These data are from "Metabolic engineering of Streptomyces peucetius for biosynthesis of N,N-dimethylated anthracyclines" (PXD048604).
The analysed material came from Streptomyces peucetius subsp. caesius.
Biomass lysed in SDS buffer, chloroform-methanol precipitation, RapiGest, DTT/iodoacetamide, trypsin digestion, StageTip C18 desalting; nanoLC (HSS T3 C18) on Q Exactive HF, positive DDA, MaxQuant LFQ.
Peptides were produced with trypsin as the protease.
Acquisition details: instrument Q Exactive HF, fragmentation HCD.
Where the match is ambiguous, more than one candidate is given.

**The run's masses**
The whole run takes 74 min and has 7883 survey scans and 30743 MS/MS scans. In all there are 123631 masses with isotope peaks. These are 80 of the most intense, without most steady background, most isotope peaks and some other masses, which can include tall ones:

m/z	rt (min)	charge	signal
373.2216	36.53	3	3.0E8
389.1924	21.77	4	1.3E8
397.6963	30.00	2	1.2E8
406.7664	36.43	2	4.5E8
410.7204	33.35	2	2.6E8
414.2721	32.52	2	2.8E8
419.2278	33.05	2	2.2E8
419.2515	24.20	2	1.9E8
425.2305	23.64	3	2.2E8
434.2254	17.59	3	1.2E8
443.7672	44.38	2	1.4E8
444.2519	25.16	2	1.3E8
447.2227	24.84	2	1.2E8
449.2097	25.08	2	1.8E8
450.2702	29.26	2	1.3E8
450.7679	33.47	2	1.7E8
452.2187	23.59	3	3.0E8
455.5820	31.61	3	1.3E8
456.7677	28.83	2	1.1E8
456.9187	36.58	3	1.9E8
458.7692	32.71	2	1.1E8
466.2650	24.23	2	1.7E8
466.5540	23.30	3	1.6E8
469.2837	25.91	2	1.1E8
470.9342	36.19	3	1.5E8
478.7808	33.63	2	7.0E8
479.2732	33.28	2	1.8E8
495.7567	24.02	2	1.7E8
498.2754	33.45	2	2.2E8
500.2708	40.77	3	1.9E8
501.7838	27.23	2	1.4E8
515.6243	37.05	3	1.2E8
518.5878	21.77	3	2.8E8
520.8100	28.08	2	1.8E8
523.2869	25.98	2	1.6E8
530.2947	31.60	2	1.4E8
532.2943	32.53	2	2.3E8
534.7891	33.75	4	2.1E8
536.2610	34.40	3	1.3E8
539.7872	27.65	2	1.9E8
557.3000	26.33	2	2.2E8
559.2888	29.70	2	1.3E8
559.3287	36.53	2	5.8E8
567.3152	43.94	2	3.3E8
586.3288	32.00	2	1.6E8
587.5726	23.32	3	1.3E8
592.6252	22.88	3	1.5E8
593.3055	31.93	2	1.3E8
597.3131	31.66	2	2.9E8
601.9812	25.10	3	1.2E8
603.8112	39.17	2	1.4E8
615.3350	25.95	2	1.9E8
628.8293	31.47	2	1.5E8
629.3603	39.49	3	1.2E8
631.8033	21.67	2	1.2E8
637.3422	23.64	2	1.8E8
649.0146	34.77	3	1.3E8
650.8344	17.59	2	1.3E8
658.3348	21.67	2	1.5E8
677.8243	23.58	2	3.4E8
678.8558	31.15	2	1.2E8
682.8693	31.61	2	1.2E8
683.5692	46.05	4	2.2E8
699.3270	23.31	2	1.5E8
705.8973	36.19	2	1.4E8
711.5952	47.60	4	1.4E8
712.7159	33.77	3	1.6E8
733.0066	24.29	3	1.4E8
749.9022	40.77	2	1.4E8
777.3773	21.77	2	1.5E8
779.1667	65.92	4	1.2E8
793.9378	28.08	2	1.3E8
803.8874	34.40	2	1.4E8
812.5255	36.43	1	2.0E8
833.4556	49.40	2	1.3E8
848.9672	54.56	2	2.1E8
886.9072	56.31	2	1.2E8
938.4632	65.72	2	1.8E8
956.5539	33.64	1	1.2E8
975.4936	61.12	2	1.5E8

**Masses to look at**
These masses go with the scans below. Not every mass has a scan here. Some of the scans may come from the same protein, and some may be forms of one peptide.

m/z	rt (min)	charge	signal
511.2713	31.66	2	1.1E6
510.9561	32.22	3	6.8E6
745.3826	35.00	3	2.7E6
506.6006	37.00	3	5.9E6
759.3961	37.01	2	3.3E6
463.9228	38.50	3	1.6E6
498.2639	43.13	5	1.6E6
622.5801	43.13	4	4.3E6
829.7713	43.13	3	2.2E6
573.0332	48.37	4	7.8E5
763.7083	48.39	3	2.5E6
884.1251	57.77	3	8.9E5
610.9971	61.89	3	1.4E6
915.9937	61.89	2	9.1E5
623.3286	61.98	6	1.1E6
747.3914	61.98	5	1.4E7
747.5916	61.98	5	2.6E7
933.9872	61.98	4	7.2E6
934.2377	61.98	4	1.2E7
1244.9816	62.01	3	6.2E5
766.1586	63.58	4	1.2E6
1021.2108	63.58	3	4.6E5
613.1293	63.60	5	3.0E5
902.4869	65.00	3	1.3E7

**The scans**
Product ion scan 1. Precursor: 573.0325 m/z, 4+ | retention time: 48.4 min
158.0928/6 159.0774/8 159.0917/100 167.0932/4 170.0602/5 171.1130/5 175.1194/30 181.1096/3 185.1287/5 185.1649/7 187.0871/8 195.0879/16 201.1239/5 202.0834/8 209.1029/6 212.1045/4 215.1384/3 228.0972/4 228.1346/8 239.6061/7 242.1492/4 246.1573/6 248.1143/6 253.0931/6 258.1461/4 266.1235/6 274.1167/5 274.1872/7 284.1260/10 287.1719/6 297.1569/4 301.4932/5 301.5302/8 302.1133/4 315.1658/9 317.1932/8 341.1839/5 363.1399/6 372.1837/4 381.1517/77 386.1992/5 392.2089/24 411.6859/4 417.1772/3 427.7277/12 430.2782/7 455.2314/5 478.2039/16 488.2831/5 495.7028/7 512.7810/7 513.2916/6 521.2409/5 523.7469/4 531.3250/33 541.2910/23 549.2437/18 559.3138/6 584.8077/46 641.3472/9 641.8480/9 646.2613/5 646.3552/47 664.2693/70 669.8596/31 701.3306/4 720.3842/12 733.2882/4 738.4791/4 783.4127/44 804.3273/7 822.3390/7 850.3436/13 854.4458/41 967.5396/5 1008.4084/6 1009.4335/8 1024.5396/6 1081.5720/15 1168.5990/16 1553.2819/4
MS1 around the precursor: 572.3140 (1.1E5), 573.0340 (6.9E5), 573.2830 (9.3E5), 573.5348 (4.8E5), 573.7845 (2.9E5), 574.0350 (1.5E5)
Annotation:
mz,ion
175.1194,y1
246.1573,y2
317.1932,y3
430.2782,y4
531.3250,y5
646.3552,y6
783.4127,y7
392.2089,y7^2
854.4458,y8
427.7277,y8^2
967.5396,y9
1024.5396,y10
512.7810,y10^2
1081.5720,y11
541.2910,y11^2
1168.5990,y12
584.8077,y12^2
641.3472,y13^2
669.8596,y14^2
720.3842,y15^2
195.0879,b2
266.1235,b3
381.1517,b4
478.2039,b5
239.6061,b5^2
549.2437,b6
664.2693,b7
850.3436,b8
1008.4084,b10
158.0928,y1-NH3
315.1658,y6-NH3^2
248.1143,b3-H2O
363.1399,b4-H2O
646.2613,b7-H2O
495.7028,b10-H2O^2
167.0932,a2
159.0774,int(TG)
171.1130,int(GL)
181.1096,int(AH-CO)
185.1287,int(LA)
201.1239,int(LS)
202.0834,int(SGG)
209.1029,int(AH)
215.1384,int(TL)
228.1346,int(GGL)
242.1492,int(GLA)
253.0931,int(HD)
258.1461,int(GLS)
274.1167,int(DW-CO)
284.1260,int(ADP)
302.1133,int(DW)
159.0917,Imm-W
641.8480,y13^2+i
Match: HGADPADWTGLSGGLAHDTLAAR (prob. 0.99)

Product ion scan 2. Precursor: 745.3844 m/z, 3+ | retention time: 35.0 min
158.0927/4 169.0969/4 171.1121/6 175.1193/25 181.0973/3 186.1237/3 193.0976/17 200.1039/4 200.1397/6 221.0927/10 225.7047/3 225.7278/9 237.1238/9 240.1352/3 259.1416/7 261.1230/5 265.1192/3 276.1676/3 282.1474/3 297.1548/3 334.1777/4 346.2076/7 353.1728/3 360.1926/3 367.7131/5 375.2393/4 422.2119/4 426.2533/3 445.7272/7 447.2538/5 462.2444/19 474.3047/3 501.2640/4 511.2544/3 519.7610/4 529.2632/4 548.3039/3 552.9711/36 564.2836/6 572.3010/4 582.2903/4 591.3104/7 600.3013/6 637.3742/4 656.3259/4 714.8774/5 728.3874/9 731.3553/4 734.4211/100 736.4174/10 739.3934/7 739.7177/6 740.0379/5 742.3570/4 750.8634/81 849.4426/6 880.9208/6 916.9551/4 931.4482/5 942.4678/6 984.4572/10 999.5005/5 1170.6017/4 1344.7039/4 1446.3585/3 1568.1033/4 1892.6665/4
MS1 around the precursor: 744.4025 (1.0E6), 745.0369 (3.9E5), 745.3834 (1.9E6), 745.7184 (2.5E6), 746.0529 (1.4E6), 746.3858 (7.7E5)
Annotation:
mz,ion
175.1193,y1
276.1676,y2
375.2393,y3
474.3047,y4
637.3742,y5
734.4211,y6
367.7131,y6^2
849.4426,y7
1344.7039,y12
221.0927,b2
334.1777,b3
445.7272,b7^2
750.8634,b13^2
880.9208,b15^2
158.0927,y1-NH3
259.1416,y2-NH3
942.4678,y16-NH3^2
742.3570,b13-NH3^2
193.0976,a2
739.7177,precursor-NH3^3
261.1230,int(PY)
360.1926,int(PYV)
Match: GYIEDRRPNANVDPYVVTR (prob. 0.99)

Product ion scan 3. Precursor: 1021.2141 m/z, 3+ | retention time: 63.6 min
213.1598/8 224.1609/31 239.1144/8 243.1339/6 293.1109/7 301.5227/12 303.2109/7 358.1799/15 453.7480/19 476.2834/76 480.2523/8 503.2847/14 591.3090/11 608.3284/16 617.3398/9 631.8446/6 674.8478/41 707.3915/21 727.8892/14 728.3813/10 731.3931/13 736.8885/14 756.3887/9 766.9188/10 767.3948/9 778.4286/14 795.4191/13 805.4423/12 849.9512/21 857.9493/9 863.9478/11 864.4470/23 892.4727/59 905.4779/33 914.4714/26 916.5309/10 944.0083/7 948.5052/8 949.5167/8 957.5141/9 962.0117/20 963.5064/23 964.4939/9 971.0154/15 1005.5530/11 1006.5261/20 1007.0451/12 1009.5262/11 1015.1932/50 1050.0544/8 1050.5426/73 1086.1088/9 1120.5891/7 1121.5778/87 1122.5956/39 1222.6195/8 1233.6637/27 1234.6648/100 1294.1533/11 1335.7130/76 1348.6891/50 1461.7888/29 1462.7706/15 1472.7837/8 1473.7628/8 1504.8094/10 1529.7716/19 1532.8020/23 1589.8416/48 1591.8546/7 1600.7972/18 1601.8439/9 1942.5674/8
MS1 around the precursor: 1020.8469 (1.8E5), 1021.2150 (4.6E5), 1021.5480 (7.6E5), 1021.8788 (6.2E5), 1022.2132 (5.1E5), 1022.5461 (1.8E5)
Annotation:
mz,ion
476.2834,y4
591.3090,y5
805.4423,y7
892.4727,y8
963.5064,y9
1050.5426,y10
1121.5778,y11
1234.6648,y12
1335.7130,y13
1472.7837,y14
736.8885,y14^2
1529.7716,y15
1600.7972,y16
358.1799,b3
608.3284,b5
707.3915,b6
778.4286,b7
453.7480,b8^2
1005.5530,b9
503.2847,b9^2
1233.6637,b11
617.3398,b11^2
1348.6891,b12
674.8478,b12^2
1461.7888,b13
731.3931,b13^2
1532.8020,b14
766.9188,b14^2
1589.8416,b15
795.4191,b15^2
863.9478,b16^2
914.4714,b17^2
971.0154,b18^2
1006.5261,b19^2
1050.0544,b20^2
727.8892,y14-H2O^2
728.3813,y14-NH3^2
756.3887,y15-H2O^2
905.4779,b17-H2O^2
962.0117,b18-H2O^2
1120.5891,b22-NH3^2
1015.1932,precursor-H2O^3
213.1598,int(IV)
239.1144,int(HT)
864.4470,b16^2+i
Match: SNRHIVAQVIDDIAGHTLASASTLDTSIR (prob. 0.90)
Protein: Large ribosomal subunit protein uL18 (rplR, A0ABY6IA56)

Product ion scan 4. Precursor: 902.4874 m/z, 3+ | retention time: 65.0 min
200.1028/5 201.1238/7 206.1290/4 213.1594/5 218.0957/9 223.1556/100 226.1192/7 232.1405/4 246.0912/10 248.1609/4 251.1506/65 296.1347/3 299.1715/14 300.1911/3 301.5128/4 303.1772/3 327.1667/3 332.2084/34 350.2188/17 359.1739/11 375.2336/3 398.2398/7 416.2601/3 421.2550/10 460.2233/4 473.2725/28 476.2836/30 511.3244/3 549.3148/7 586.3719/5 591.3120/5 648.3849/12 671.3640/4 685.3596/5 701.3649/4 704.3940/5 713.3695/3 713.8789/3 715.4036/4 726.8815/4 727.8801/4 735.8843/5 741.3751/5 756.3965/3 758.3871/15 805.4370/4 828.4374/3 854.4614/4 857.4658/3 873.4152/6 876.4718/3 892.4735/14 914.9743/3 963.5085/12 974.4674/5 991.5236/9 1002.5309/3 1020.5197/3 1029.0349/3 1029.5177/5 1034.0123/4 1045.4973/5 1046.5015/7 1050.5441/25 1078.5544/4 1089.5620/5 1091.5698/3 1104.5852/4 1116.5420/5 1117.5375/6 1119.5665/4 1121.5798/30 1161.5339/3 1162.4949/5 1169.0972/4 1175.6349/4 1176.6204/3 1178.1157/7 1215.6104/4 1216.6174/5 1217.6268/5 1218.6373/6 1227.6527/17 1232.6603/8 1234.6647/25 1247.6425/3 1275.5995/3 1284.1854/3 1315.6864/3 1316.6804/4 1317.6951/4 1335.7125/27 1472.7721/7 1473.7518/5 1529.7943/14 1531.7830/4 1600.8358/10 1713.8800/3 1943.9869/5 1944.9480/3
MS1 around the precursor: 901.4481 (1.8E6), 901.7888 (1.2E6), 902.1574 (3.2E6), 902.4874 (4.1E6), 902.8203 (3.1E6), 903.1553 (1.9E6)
Annotation:
mz,ion
375.2336,y3
476.2836,y4
591.3120,y5
704.3940,y6
805.4370,y7
892.4735,y8
963.5085,y9
1050.5441,y10
1121.5798,y11
1234.6647,y12
1335.7125,y13
1472.7721,y14
1529.7943,y15
1600.8358,y16
857.4658,y17^2
914.9743,y18^2
1943.9869,y19
1029.0349,y20^2
1078.5544,y21^2
1178.1157,y23^2
1227.6527,y24^2
1284.1854,y25^2
251.1506,b2
350.2188,b3
421.2550,b4
549.3148,b5
648.3849,b6
991.5236,b9
1175.6349,b11
1232.6603,b12
685.3596,b13^2
735.8843,b14^2
1217.6268,y12-NH3
1317.6951,y13-H2O
727.8801,y14-H2O^2
756.3965,y15-H2O^2
1020.5197,y20-NH3^2
1169.0972,y23-H2O^2
1218.6373,y24-H2O^2
332.2084,b3-H2O
726.8815,b14-H2O^2
223.1556,a2
200.1028,int(AQ)
201.1238,int(SI)
213.1594,int(IV)
296.1347,int(GHT)
299.1715,int(VAQ)
398.2398,int(VAQV)
Match: HIVAQVIDDIAGHTLASASTLDTSIR via the M+1 peak (prob. 0.99)
Protein: Large ribosomal subunit protein uL18 (rplR, A0ABY6IA56)

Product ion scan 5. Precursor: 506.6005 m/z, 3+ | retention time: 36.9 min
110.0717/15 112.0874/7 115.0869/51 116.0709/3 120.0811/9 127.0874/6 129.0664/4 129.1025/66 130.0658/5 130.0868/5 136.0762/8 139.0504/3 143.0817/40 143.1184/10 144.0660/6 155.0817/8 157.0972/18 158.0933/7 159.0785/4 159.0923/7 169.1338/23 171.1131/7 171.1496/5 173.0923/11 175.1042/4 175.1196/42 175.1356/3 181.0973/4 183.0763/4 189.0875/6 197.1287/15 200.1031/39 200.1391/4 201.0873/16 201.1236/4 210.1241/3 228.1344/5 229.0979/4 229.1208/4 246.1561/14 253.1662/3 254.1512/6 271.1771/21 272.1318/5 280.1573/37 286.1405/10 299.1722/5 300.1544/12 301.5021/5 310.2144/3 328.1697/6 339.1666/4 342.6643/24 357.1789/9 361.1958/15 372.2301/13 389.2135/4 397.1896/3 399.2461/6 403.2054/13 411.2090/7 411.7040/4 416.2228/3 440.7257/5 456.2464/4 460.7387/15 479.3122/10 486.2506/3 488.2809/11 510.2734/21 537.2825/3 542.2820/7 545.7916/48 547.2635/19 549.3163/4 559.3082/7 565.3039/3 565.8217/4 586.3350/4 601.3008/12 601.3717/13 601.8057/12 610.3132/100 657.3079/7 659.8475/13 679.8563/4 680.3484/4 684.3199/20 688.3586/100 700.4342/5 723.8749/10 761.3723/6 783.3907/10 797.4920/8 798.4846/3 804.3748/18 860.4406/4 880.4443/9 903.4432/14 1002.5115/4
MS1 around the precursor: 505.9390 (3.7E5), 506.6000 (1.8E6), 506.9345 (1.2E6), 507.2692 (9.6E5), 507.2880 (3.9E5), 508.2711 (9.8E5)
Annotation:
mz,ion
175.1196,y1
403.2054,y4
559.3082,y5
280.1573,y5^2
411.2090,y7^2
460.7387,y8^2
510.2734,y9^2
545.7916,y10^2
610.3132,y11^2
659.8475,y12^2
688.3586,y13^2
723.8749,y14^2
143.0817,b2
200.1031,b3
299.1722,b4
158.0933,y1-NH3
542.2820,y5-NH3
657.3079,y6-NH3
804.3748,y7-NH3
903.4432,y8-NH3
1002.5115,y9-NH3
537.2825,y10-NH3^2
601.8057,y11-NH3^2
115.0869,a2
271.1771,a4
129.0664,int(AG)
129.1025,int(GV-CO)
143.1184,int(AV-CO)
157.0972,int(GV)
171.1131,int(AV)
173.0923,int(EA-CO)
183.0763,int(EA-H2O)
201.0873,int(EA)
201.1236,int(VE-CO)
228.1344,int(AGV)
229.1208,int(VE)
286.1405,int(GVE)
300.1544,int(VEA)
357.1789,int(AGVE)
112.0874,Imm-R-NH3
120.0811,Imm-F
Match: AAGVEAVVFDRGGNR (prob. 0.99)
Protein: Large ribosomal subunit protein uL18 (rplR, A0ABY6IA56)

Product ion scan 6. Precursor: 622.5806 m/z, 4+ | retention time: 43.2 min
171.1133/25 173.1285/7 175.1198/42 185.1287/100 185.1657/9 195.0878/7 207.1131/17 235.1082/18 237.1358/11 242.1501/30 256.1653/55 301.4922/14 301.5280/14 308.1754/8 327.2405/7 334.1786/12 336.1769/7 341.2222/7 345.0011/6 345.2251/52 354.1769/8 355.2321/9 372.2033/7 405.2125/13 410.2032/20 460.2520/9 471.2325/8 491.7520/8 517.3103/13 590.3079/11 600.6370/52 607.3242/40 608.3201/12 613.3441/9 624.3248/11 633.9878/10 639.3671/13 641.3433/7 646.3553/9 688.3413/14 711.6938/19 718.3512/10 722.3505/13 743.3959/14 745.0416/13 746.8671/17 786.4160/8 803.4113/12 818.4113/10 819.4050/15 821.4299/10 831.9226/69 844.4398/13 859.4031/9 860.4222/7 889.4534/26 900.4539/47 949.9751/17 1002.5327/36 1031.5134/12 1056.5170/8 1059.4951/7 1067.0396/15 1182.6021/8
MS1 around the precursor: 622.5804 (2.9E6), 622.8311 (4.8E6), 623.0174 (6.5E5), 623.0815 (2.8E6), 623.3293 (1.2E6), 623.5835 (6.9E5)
Annotation:
mz,ion
175.1198,y1
345.2251,y3
460.2520,y4
607.3242,y5
722.3505,y6
819.4050,y7
410.2032,y7^2
718.3512,y12^2
746.8671,y13^2
803.4113,y14^2
831.9226,y15^2
900.4539,y16^2
600.6370,y16^3
949.9751,y17^2
1031.5134,y18^2
1067.0396,y19^2
711.6938,y19^3
185.1287,b2
256.1653,b3
355.2321,b4
327.2405,a4
171.1133,int(AV)
195.0878,int(HG)
207.1131,int(AY-CO)
235.1082,int(AY)
237.1358,int(VH)
242.1501,int(AVA)
334.1786,int(VAY)
405.2125,int(AVAY)
471.2325,int(AYVH)
Match: ALAVAYVHGLGPRPEHPDFDAVR (prob. 0.99)

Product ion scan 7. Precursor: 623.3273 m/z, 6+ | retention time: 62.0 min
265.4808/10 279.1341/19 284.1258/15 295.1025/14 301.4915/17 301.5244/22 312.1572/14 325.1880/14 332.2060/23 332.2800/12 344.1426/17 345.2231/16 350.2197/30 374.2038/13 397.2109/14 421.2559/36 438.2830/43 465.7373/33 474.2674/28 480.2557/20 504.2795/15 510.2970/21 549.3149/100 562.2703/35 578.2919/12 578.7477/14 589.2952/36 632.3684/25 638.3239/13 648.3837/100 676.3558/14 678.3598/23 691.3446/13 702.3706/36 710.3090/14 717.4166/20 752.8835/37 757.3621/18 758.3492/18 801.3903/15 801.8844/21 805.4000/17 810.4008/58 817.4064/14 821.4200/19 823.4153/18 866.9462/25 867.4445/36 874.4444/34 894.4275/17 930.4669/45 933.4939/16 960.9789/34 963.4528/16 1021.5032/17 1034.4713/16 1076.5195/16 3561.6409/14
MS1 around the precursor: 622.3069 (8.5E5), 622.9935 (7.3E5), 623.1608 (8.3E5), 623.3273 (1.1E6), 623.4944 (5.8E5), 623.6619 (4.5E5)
Annotation:
mz,ion
504.2795,y5
632.3684,y6
374.2038,y7^2
702.3706,y14^2
752.8835,y15^2
810.4008,y16^2
866.9462,y17^2
578.2919,y17^3
960.9789,y19^2
350.2197,b3
421.2559,b4
549.3149,b5
648.3837,b6
801.3903,y16-H2O^2
801.8844,y16-NH3^2
332.2060,b3-H2O
676.3558,b13-H2O^2
344.1426,int(IDD)
867.4445,y17^2+i
Match: HIVAQVIDDIAGHTLASASTLDTSIRGGEGDKSAQAK via the M+2 peak (prob. 0.90)
Protein: Large ribosomal subunit protein uL18 (rplR, A0ABY6IA56)

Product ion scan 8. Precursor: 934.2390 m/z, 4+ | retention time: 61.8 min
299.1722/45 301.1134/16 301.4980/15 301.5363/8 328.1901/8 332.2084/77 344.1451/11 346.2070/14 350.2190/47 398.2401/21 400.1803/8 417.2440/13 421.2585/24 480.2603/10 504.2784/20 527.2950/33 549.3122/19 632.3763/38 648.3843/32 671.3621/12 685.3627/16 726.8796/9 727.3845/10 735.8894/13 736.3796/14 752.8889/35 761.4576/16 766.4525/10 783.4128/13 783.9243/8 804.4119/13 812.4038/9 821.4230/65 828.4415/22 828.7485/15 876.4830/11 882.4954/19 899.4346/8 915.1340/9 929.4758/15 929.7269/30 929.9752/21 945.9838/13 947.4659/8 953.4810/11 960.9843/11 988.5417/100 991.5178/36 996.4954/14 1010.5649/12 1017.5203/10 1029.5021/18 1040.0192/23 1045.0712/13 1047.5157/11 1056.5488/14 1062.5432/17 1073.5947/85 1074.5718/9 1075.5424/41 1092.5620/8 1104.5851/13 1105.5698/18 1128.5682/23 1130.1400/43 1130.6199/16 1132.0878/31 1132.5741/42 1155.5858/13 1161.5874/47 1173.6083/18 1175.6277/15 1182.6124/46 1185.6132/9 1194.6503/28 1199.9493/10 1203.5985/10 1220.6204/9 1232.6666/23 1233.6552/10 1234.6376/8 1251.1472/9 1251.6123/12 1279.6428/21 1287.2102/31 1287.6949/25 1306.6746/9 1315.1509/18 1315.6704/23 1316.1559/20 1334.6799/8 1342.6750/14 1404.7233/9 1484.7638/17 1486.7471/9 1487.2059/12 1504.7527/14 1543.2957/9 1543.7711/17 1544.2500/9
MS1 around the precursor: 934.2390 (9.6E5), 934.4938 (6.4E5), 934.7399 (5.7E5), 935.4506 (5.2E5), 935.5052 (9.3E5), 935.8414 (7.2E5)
Annotation:
mz,ion
346.2070,y3
417.2440,y4
504.2784,y5
632.3763,y6
804.4119,y8
1047.5157,y11
1203.5985,y12
1504.7527,y15
752.8889,y15^2
960.9843,y19^2
996.4954,y20^2
1040.0192,y21^2
1075.5424,y22^2
1132.0878,y23^2
1182.6124,y24^2
1251.1472,y25^2
1279.6428,y26^2
1315.1509,y27^2
1486.7471,y30^2
1543.2957,y31^2
1128.5682,y34^3
1161.5874,y35^3
350.2190,b3
421.2585,b4
549.3122,b5
648.3843,b6
761.4576,b7
876.4830,b8
991.5178,b9
1104.5851,b10
1175.6277,b11
1232.6666,b12
685.3627,b13^2
735.8894,b14^2
915.1340,b27^3
1029.5021,y11-H2O
1185.6132,y12-H2O
1173.6083,y24-H2O^2
1306.6746,y27-NH3^2
332.2084,b3-H2O
726.8796,b14-H2O^2
727.3845,b14-NH3^2
783.4128,b15-H2O^2
783.9243,b15-NH3^2
1334.6799,b26-H2O^2
1484.7638,b30-H2O^2
929.4758,precursor-H2O^4
929.7269,precursor-NH3^4
299.1722,int(VAQ)
301.1134,int(GGEG)
344.1451,int(IDD)
398.2401,int(VAQV)
929.9752,precursor-NH3^4+i
Match: HIVAQVIDDIAGHTLASASTLDTSIRGGEGDKSAQAK via the M+1 peak (prob. 0.99)
Protein: Large ribosomal subunit protein uL18 (rplR, A0ABY6IA56)

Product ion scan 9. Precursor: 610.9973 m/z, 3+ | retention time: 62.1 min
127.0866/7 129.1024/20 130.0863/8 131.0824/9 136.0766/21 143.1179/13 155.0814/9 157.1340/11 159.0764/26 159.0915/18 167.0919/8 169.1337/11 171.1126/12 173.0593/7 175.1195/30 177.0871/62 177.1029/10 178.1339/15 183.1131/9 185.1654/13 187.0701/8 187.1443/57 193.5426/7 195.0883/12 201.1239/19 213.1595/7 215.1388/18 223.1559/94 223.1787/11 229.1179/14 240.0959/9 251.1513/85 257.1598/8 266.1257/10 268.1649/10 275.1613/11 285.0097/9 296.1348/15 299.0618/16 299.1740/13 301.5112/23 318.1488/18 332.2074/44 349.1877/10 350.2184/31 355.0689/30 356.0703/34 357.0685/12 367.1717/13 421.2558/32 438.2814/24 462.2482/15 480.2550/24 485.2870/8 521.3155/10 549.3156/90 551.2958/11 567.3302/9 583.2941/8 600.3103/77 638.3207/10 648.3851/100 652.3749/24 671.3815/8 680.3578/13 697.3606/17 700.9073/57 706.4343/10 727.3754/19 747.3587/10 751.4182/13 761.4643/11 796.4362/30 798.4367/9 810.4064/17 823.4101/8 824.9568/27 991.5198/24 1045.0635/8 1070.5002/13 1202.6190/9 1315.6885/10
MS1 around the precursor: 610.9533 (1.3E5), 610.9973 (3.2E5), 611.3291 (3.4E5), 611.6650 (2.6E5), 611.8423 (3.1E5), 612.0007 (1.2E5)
Annotation:
mz,ion
177.0871,y2
727.3754,y8
1070.5002,y11
251.1513,b2
350.2184,b3
421.2558,b4
549.3156,b5
275.1613,b5^2
648.3851,b6
761.4643,b7
991.5198,b9
159.0764,y2-H2O
638.3207,y7-H2O
583.2941,y12-H2O^2
697.3606,y14-NH3^2
332.2074,b3-H2O
223.1559,a2
521.3155,a5
143.1179,int(VA-CO)
167.0919,int(GH-CO)
171.1126,int(VA)
185.1654,int(IV-CO)
187.1443,int(TL-CO)
195.0883,int(GH)
201.1239,int(ID-CO)
213.1595,int(IV)
215.1388,int(TL)
229.1179,int(ID)
266.1257,int(AGH)
296.1348,int(GHT)
299.1740,int(VAQ)
367.1717,int(AGHT)
Match: HIVAQVIDDIAGHTLASA (prob. 0.99)
Protein: Large ribosomal subunit protein uL18 (rplR, A0ABY6IA56)

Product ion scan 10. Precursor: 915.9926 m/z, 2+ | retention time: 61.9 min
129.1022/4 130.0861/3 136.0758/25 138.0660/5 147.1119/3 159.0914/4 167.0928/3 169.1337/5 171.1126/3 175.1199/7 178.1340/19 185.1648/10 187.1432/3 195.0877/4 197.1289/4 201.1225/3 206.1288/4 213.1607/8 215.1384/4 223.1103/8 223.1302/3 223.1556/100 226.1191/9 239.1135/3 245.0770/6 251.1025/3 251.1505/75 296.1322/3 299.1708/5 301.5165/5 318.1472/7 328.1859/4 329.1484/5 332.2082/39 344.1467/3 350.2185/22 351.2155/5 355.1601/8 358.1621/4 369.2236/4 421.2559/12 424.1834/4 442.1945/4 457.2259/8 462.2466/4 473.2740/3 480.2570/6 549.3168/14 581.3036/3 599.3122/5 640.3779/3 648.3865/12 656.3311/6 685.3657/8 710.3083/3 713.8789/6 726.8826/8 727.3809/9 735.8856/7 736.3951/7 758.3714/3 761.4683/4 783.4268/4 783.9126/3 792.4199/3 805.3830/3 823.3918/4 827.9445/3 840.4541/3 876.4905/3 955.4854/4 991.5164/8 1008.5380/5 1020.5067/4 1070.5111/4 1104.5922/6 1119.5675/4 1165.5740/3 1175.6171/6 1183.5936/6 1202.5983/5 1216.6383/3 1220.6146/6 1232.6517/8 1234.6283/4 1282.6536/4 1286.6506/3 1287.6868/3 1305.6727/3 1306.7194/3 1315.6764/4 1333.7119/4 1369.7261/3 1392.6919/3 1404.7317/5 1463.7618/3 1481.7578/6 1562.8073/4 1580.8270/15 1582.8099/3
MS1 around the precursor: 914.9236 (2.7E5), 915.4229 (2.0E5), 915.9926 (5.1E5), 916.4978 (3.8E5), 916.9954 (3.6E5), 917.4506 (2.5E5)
The same neutral mass as scan 9, in a different charge state and at about the same time. Recurring here: that scan's b3, b4, b5, b6, b7, b9, y8 and y11.
Annotation:
mz,ion
599.3122,y6
656.3311,y7
727.3809,y8
840.4541,y9
955.4854,y10
1070.5111,y11
1183.5936,y12
1282.6536,y13
1481.7578,y15
1580.8270,y16
251.1505,b2
350.2185,b3
421.2559,b4
549.3168,b5
648.3865,b6
761.4683,b7
876.4905,b8
991.5164,b9
1104.5922,b10
1232.6517,b12
1369.7261,b13
685.3657,b13^2
735.8856,b14^2
792.4199,b15^2
827.9445,b16^2
581.3036,y6-H2O
1165.5740,y12-H2O
1392.6919,y14-H2O
1463.7618,y15-H2O
1562.8073,y16-H2O
332.2082,b3-H2O
726.8826,b14-H2O^2
783.4268,b15-H2O^2
783.9126,b15-NH3^2
223.1556,a2
167.0928,int(GH-CO)
171.1126,int(VA)
185.1648,int(IV-CO)
187.1432,int(TL-CO)
195.0877,int(GH)
197.1289,int(TL-H2O)
213.1607,int(IV)
215.1384,int(TL)
239.1135,int(HT)
296.1322,int(GHT)
299.1708,int(VAQ)
328.1859,int(VID)
344.1467,int(IDD)
457.2259,int(IDDI)
Match: HIVAQVIDDIAGHTLASA (prob. 0.99)
Protein: Large ribosomal subunit protein uL18 (rplR, A0ABY6IA56)

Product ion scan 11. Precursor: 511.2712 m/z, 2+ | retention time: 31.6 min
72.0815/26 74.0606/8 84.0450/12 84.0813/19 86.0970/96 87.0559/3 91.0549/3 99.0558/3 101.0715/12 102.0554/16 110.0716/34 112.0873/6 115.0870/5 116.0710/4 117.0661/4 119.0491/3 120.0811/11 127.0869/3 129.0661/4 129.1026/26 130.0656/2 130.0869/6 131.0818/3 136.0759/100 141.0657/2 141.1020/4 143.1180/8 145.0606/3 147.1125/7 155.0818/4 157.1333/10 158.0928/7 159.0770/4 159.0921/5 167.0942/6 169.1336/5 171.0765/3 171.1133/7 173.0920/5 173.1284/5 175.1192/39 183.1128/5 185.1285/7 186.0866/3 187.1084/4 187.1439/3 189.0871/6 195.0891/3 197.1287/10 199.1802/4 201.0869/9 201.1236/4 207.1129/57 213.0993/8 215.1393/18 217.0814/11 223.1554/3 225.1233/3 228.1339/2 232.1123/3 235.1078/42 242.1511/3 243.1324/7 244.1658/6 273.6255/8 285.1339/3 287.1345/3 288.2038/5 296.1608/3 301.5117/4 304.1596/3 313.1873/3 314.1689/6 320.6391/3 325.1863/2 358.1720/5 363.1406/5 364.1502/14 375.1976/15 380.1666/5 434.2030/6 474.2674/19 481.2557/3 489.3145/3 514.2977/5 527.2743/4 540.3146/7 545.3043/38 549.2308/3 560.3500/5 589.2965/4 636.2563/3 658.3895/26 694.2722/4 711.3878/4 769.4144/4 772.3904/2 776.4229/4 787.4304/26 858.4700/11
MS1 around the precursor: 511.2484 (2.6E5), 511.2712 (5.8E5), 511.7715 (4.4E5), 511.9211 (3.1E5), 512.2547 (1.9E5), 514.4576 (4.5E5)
Annotation:
mz,ion
175.1192,y1
304.1596,y2
375.1976,y3
474.2674,y4
545.3043,y5
658.3895,y6
787.4304,y7
858.4700,y8
235.1078,b2
364.1502,b3
158.0928,y1-NH3
287.1345,y2-NH3
358.1720,y3-NH3
769.4144,y7-H2O
207.1129,a2
143.1180,int(AV-CO)
157.1333,int(LA-CO)
171.1133,int(AV)
173.0920,int(AE-CO)
185.1285,int(LA)
201.0869,int(AE)
215.1393,int(EL-CO)
225.1233,int(EL-H2O)
242.1511,int(AVA)
243.1324,int(EL)
296.1608,int(AEL-H2O)
314.1689,int(AEL)
72.0815,Imm-V
84.0450,Imm-E-H2O
86.0970,Imm-L/I
102.0554,Imm-E
112.0873,Imm-R-NH3
136.0759,Imm-Y
Match: YAELAVAER (prob. 0.99)

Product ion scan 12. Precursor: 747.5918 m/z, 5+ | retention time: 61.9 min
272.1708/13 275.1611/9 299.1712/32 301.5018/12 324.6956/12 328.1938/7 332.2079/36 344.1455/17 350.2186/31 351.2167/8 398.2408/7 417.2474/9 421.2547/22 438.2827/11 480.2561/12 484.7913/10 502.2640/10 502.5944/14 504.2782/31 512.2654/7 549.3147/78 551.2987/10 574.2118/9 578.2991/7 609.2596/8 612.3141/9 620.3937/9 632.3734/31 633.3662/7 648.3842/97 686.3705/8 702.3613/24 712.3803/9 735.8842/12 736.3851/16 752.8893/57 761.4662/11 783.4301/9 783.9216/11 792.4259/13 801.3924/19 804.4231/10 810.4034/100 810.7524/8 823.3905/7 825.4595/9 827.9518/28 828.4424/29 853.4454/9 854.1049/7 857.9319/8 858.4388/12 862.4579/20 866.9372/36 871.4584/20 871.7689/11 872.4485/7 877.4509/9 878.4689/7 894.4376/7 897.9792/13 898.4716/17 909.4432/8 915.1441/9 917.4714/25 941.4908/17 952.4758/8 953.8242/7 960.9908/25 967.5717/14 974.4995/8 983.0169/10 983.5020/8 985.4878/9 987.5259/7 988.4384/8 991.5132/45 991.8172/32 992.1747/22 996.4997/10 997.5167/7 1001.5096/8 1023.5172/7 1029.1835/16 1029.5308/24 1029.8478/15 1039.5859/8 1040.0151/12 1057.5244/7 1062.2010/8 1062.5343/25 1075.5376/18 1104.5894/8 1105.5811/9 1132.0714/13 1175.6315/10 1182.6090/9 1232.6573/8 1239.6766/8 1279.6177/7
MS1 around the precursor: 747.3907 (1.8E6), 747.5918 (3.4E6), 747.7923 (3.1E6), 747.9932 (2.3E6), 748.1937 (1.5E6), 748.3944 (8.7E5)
Annotation:
mz,ion
417.2474,y4
504.2782,y5
632.3734,y6
804.4231,y8
702.3613,y14^2
752.8893,y15^2
502.2640,y15^3
810.4034,y16^2
866.9372,y17^2
578.2991,y17^3
917.4714,y18^2
960.9908,y19^2
996.4997,y20^2
1040.0151,y21^2
1075.5376,y22^2
1132.0714,y23^2
1182.6090,y24^2
853.4454,y26^3
1029.1835,y31^3
1062.2010,y32^3
350.2186,b3
421.2547,b4
549.3147,b5
275.1611,b5^2
648.3842,b6
324.6956,b6^2
761.4662,b7
991.5132,b9
1104.5894,b10
1175.6315,b11
1232.6573,b12
735.8842,b14^2
792.4259,b15^2
827.9518,b16^2
871.4584,b17^2
915.1441,b27^3
801.3924,y16-H2O^2
857.9319,y17-H2O^2
858.4388,y17-NH3^2
952.4758,y19-NH3^2
332.2079,b3-H2O
974.4995,b9-NH3
783.4301,b15-H2O^2
783.9216,b15-NH3^2
862.4579,b17-H2O^2
897.9792,b18-H2O^2
898.4716,b18-NH3^2
941.4908,b19-H2O^2
299.1712,int(VAQ)
344.1455,int(IDD)
398.2408,int(VAQV)
502.5944,y15^3+i
736.3851,b14^2+i
1062.5343,y32^3+i
Match: HIVAQVIDDIAGHTLASASTLDTSIRGGEGDKSAQAK via the M+1 peak (prob. 0.99)
Protein: Large ribosomal subunit protein uL18 (rplR, A0ABY6IA56)

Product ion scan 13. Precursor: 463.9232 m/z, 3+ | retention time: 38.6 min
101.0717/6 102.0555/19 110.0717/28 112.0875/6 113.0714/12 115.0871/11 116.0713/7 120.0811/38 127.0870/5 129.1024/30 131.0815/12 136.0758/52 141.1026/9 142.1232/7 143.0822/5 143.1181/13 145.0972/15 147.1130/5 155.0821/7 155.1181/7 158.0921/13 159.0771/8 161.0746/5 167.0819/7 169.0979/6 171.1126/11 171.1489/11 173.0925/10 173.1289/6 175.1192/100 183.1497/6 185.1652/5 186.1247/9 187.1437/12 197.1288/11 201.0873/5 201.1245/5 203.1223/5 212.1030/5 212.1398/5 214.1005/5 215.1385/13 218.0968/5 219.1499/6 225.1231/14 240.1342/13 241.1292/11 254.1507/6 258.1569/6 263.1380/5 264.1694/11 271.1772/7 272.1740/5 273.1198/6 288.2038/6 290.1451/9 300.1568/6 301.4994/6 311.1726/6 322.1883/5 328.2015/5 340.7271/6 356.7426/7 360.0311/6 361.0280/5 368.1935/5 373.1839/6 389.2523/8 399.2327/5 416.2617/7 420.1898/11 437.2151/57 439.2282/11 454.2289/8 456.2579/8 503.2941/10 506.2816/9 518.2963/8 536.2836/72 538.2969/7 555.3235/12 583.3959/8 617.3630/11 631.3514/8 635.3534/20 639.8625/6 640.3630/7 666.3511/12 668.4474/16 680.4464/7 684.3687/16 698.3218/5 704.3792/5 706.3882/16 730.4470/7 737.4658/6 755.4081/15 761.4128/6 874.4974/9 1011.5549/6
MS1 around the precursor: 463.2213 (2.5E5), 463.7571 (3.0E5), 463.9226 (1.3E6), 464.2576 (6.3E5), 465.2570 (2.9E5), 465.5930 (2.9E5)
Annotation:
mz,ion
175.1192,y1
290.1451,y2
437.2151,y3
536.2836,y4
635.3534,y5
706.3882,y6
631.3514,y12^2
328.2015,b3
399.2327,b4
456.2579,b5
555.3235,b6
684.3687,b7
755.4081,b8
158.0921,y1-NH3
273.1198,y2-NH3
420.1898,y3-NH3
240.1342,b2-NH3
120.0811,b2-H2O^2
311.1726,b3-NH3
439.2282,b5-NH3
538.2969,b6-NH3
666.3511,b7-H2O
101.0717,a1
115.0871,int(AA-CO)
143.0822,int(AA)
143.1181,int(AV-CO)
171.1126,int(AV)
173.0925,int(EA-CO)
201.0873,int(EA)
271.1772,int(KAA)
300.1568,int(VEA)
102.0555,Imm-E
112.0875,Imm-R-NH3
Match: [Carbamidomethyl]-AKAAGVEAVVFDR (prob. 0.80); alternatively AK[Carbamidomethyl]AAGVEAVVFDR (prob. 0.10)
The fragments leave the site open.
Protein: Large ribosomal subunit protein uL18 (rplR, A0ABY6IA56)

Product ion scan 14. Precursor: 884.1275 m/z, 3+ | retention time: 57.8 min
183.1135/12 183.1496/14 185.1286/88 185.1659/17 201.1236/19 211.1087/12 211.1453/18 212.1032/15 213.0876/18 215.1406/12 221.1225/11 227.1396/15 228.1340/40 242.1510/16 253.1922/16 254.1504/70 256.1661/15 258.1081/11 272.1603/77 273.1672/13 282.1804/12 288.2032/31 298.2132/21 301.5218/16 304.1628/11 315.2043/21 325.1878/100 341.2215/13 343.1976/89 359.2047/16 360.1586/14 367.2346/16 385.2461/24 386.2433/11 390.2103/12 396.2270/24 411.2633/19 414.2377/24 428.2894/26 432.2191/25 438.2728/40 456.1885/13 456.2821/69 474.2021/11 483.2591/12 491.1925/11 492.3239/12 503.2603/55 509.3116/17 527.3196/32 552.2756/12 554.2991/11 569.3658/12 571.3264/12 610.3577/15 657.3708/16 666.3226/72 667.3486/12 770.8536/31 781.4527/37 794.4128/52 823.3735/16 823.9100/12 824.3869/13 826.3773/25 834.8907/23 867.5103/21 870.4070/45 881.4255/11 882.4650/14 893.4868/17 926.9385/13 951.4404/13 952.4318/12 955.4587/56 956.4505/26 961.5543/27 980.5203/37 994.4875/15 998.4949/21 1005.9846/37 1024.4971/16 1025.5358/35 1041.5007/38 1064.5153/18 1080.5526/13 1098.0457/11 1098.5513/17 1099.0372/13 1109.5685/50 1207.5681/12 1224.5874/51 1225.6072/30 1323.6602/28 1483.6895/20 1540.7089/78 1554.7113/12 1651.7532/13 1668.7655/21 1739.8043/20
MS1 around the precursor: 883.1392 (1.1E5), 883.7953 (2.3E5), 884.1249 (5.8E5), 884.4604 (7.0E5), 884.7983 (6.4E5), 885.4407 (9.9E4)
Annotation:
mz,ion
304.1628,y2
432.2191,y3
503.2603,y4
666.3226,y5
794.4128,y6
893.4868,y7
980.5203,y8
1109.5685,y9
1224.5874,y10
1323.6602,y11
1483.6895,y12
1540.7089,y13
770.8536,y13^2
1668.7655,y14
834.8907,y14^2
1739.8043,y15
870.4070,y15^2
955.4587,y17^2
1005.9846,y18^2
1041.5007,y19^2
1098.0457,y20^2
185.1286,b2
298.2132,b3
385.2461,b4
456.2821,b5
569.3658,b6
1207.5681,y10-NH3
1651.7532,y14-NH3
826.3773,y14-NH3^2
367.2346,b4-H2O
438.2728,b5-H2O
428.2894,a5
183.1135,int(IS-H2O)
201.1236,int(IS)
242.1510,int(GLA)
254.1504,int(AIS-H2O)
256.1661,int(ALA)
258.1081,int(QE)
272.1603,int(AIS)
315.2043,int(SVK)
343.1976,int(AISA)
1098.5513,y20^2+i
Match: IAISALATGLAQGC[Carbamidomethyl]VDESVKYAQER (prob. 0.99)

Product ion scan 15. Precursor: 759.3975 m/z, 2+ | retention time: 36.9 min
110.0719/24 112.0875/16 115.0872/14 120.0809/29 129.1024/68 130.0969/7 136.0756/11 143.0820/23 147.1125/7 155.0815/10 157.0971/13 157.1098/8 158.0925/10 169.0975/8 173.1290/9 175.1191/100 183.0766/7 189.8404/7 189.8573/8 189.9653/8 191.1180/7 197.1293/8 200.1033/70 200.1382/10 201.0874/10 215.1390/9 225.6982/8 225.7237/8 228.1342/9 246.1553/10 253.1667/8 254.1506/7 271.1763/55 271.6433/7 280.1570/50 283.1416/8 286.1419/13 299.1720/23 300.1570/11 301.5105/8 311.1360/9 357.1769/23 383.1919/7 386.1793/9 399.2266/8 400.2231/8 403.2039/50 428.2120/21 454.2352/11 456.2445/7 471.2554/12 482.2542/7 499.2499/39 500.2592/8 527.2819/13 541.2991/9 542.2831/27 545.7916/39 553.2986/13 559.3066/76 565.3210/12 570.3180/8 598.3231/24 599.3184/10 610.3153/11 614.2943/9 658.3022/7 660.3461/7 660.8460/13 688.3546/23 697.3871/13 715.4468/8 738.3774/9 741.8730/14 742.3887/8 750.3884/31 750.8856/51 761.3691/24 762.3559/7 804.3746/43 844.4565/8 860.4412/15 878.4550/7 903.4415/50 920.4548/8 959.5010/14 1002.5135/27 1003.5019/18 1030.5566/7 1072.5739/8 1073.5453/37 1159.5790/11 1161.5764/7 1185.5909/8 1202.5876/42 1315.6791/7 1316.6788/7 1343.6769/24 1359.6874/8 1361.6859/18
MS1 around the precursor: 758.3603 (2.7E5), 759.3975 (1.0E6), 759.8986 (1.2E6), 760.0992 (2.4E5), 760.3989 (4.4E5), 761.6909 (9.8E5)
The same neutral mass as scan 5, in a different charge state and at about the same time. Shared peaks include that scan's b3, b4, y1, y4, y5, y10^2, y11^2 and y13^2.
Annotation:
mz,ion
175.1191,y1
403.2039,y4
559.3066,y5
920.4548,y8
545.7916,y10^2
610.3153,y11^2
688.3546,y13^2
143.0820,b2
200.1033,b3
299.1720,b4
428.2120,b5
499.2499,b6
598.3231,b7
697.3871,b8
844.4565,b9
959.5010,b10
1343.6769,b14
157.1098,y1-H2O
158.0925,y1-NH3
386.1793,y4-NH3
542.2831,y5-NH3
804.3746,y7-NH3
903.4415,y8-NH3
1002.5135,y9-NH3
1072.5739,y10-H2O
1073.5453,y10-NH3
1202.5876,y11-NH3
115.0872,a2
271.1763,a4
471.2554,a6
1315.6791,a14
750.3884,precursor-H2O^2
750.8856,precursor-NH3^2
129.1024,int(GV-CO)
157.0971,int(GV)
183.0766,int(EA-H2O)
201.0874,int(EA)
228.1342,int(AGV)
286.1419,int(GVE)
300.1570,int(VEA)
357.1769,int(AGVE)
399.2266,int(VEAV)
112.0875,Imm-R-NH3
120.0809,Imm-F
1316.6788,a14+i
Match: AAGVEAVVFDRGGNR (prob. 0.99)
Protein: Large ribosomal subunit protein uL18 (rplR, A0ABY6IA56)

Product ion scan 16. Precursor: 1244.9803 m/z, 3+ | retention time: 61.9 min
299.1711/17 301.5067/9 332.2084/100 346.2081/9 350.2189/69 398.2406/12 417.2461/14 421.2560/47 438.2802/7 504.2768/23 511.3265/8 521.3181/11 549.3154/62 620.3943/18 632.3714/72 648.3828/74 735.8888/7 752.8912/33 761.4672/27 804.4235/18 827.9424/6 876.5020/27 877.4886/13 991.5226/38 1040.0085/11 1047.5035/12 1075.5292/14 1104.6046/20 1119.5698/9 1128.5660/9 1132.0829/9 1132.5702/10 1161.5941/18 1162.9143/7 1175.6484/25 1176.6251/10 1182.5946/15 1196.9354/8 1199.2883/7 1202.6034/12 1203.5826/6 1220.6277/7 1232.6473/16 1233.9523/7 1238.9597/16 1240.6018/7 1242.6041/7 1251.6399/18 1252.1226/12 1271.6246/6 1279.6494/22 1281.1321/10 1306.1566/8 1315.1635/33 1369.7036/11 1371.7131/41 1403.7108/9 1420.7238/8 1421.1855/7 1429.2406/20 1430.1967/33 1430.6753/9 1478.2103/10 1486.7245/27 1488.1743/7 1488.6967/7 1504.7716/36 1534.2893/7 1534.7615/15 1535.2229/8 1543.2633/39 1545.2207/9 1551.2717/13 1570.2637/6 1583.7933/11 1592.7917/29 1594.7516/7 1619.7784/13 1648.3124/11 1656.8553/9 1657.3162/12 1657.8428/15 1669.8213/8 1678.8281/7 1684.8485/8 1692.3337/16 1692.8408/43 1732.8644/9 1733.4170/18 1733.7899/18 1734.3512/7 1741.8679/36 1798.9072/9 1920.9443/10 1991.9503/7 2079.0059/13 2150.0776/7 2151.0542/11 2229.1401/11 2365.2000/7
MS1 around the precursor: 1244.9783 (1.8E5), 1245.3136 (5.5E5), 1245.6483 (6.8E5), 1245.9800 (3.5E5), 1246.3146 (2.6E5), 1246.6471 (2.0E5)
Against scan 10, this peptide measures about 1901.95 Da heavier. Shared peaks include that scan's b7, b8, b9, b10, b12, b13, b14^2 and b16^2.
Annotation:
mz,ion
346.2081,y3
417.2461,y4
504.2768,y5
632.3714,y6
804.4235,y8
1047.5035,y11
1403.7108,y14
1504.7716,y15
752.8912,y15^2
1619.7784,y16
1732.8644,y17
1920.9443,y19
2079.0059,y21
1040.0085,y21^2
2150.0776,y22
1075.5292,y22^2
1132.0829,y23^2
1182.5946,y24^2
1279.6494,y26^2
1315.1635,y27^2
1371.7131,y28^2
1429.2406,y29^2
1486.7245,y30^2
1543.2633,y31^2
1592.7917,y32^2
1656.8553,y33^2
1692.3337,y34^2
1128.5660,y34^3
1741.8679,y35^2
1161.5941,y35^3
1199.2883,y36^3
350.2189,b3
421.2560,b4
549.3154,b5
648.3828,b6
761.4672,b7
876.5020,b8
991.5226,b9
1104.6046,b10
1175.6484,b11
1232.6473,b12
1369.7036,b13
735.8888,b14^2
827.9424,b16^2
2229.1401,b22
1551.2717,b31^2
1242.6041,y25-NH3^2
1306.1566,y27-H2O^2
1420.7238,y29-NH3^2
1478.2103,y30-NH3^2
1534.2893,y31-H2O^2
1534.7615,y31-NH3^2
1583.7933,y32-H2O^2
1648.3124,y33-NH3^2
332.2084,b3-H2O
521.3181,a5
1238.9597,precursor-H2O^3
299.1711,int(VAQ)
398.2406,int(VAQV)
1692.8408,y34^2+i
Match: HIVAQVIDDIAGHTLASASTLDTSIRGGEGDKSAQAK (prob. 0.99)
Protein: Large ribosomal subunit protein uL18 (rplR, A0ABY6IA56)

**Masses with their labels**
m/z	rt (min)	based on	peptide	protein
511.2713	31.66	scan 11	YAELAVAER	-
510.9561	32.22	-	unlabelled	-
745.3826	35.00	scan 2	GYIEDRRPNANVDPYVVTR	-
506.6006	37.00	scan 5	AAGVEAVVFDRGGNR	rplR
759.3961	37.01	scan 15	AAGVEAVVFDRGGNR	rplR
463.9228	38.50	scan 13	[Carbamidomethyl]-AKAAGVEAVVFDR (site uncertain)	rplR
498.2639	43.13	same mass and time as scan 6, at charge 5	ALAVAYVHGLGPRPEHPDFDAVR	-
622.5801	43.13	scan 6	ALAVAYVHGLGPRPEHPDFDAVR	-
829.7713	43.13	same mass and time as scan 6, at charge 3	ALAVAYVHGLGPRPEHPDFDAVR	-
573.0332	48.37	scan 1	HGADPADWTGLSGGLAHDTLAAR	-
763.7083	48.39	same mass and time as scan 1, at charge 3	HGADPADWTGLSGGLAHDTLAAR	-
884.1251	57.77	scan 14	IAISALATGLAQGC[Carbamidomethyl]VDESVKYAQER	-
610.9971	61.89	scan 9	HIVAQVIDDIAGHTLASA	rplR
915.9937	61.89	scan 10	HIVAQVIDDIAGHTLASA	rplR
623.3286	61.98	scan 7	HIVAQVIDDIAGHTLASASTLDTSIRGGEGDKSAQAK via the M+2 peak	rplR
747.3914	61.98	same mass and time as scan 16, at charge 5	HIVAQVIDDIAGHTLASASTLDTSIRGGEGDKSAQAK	rplR
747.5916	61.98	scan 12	HIVAQVIDDIAGHTLASASTLDTSIRGGEGDKSAQAK via the M+1 peak	rplR
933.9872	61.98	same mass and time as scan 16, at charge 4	HIVAQVIDDIAGHTLASASTLDTSIRGGEGDKSAQAK	rplR
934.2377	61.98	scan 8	HIVAQVIDDIAGHTLASASTLDTSIRGGEGDKSAQAK via the M+1 peak	rplR
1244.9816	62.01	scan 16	HIVAQVIDDIAGHTLASASTLDTSIRGGEGDKSAQAK	rplR
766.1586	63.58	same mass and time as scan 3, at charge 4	SNRHIVAQVIDDIAGHTLASASTLDTSIR	rplR
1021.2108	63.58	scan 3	SNRHIVAQVIDDIAGHTLASASTLDTSIR	rplR
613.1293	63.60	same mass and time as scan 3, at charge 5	SNRHIVAQVIDDIAGHTLASASTLDTSIR	rplR
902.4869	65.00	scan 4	HIVAQVIDDIAGHTLASASTLDTSIR via the M+1 peak	rplR

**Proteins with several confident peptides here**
- Scans 3, 4, 5, 7, 8, 9, 10, 12, 13, 15 and 16: 6 peptides of Large ribosomal subunit protein uL18 (rplR, A0ABY6IA56). These scans cover residues 43-82 and 92-108 of its 127 residues.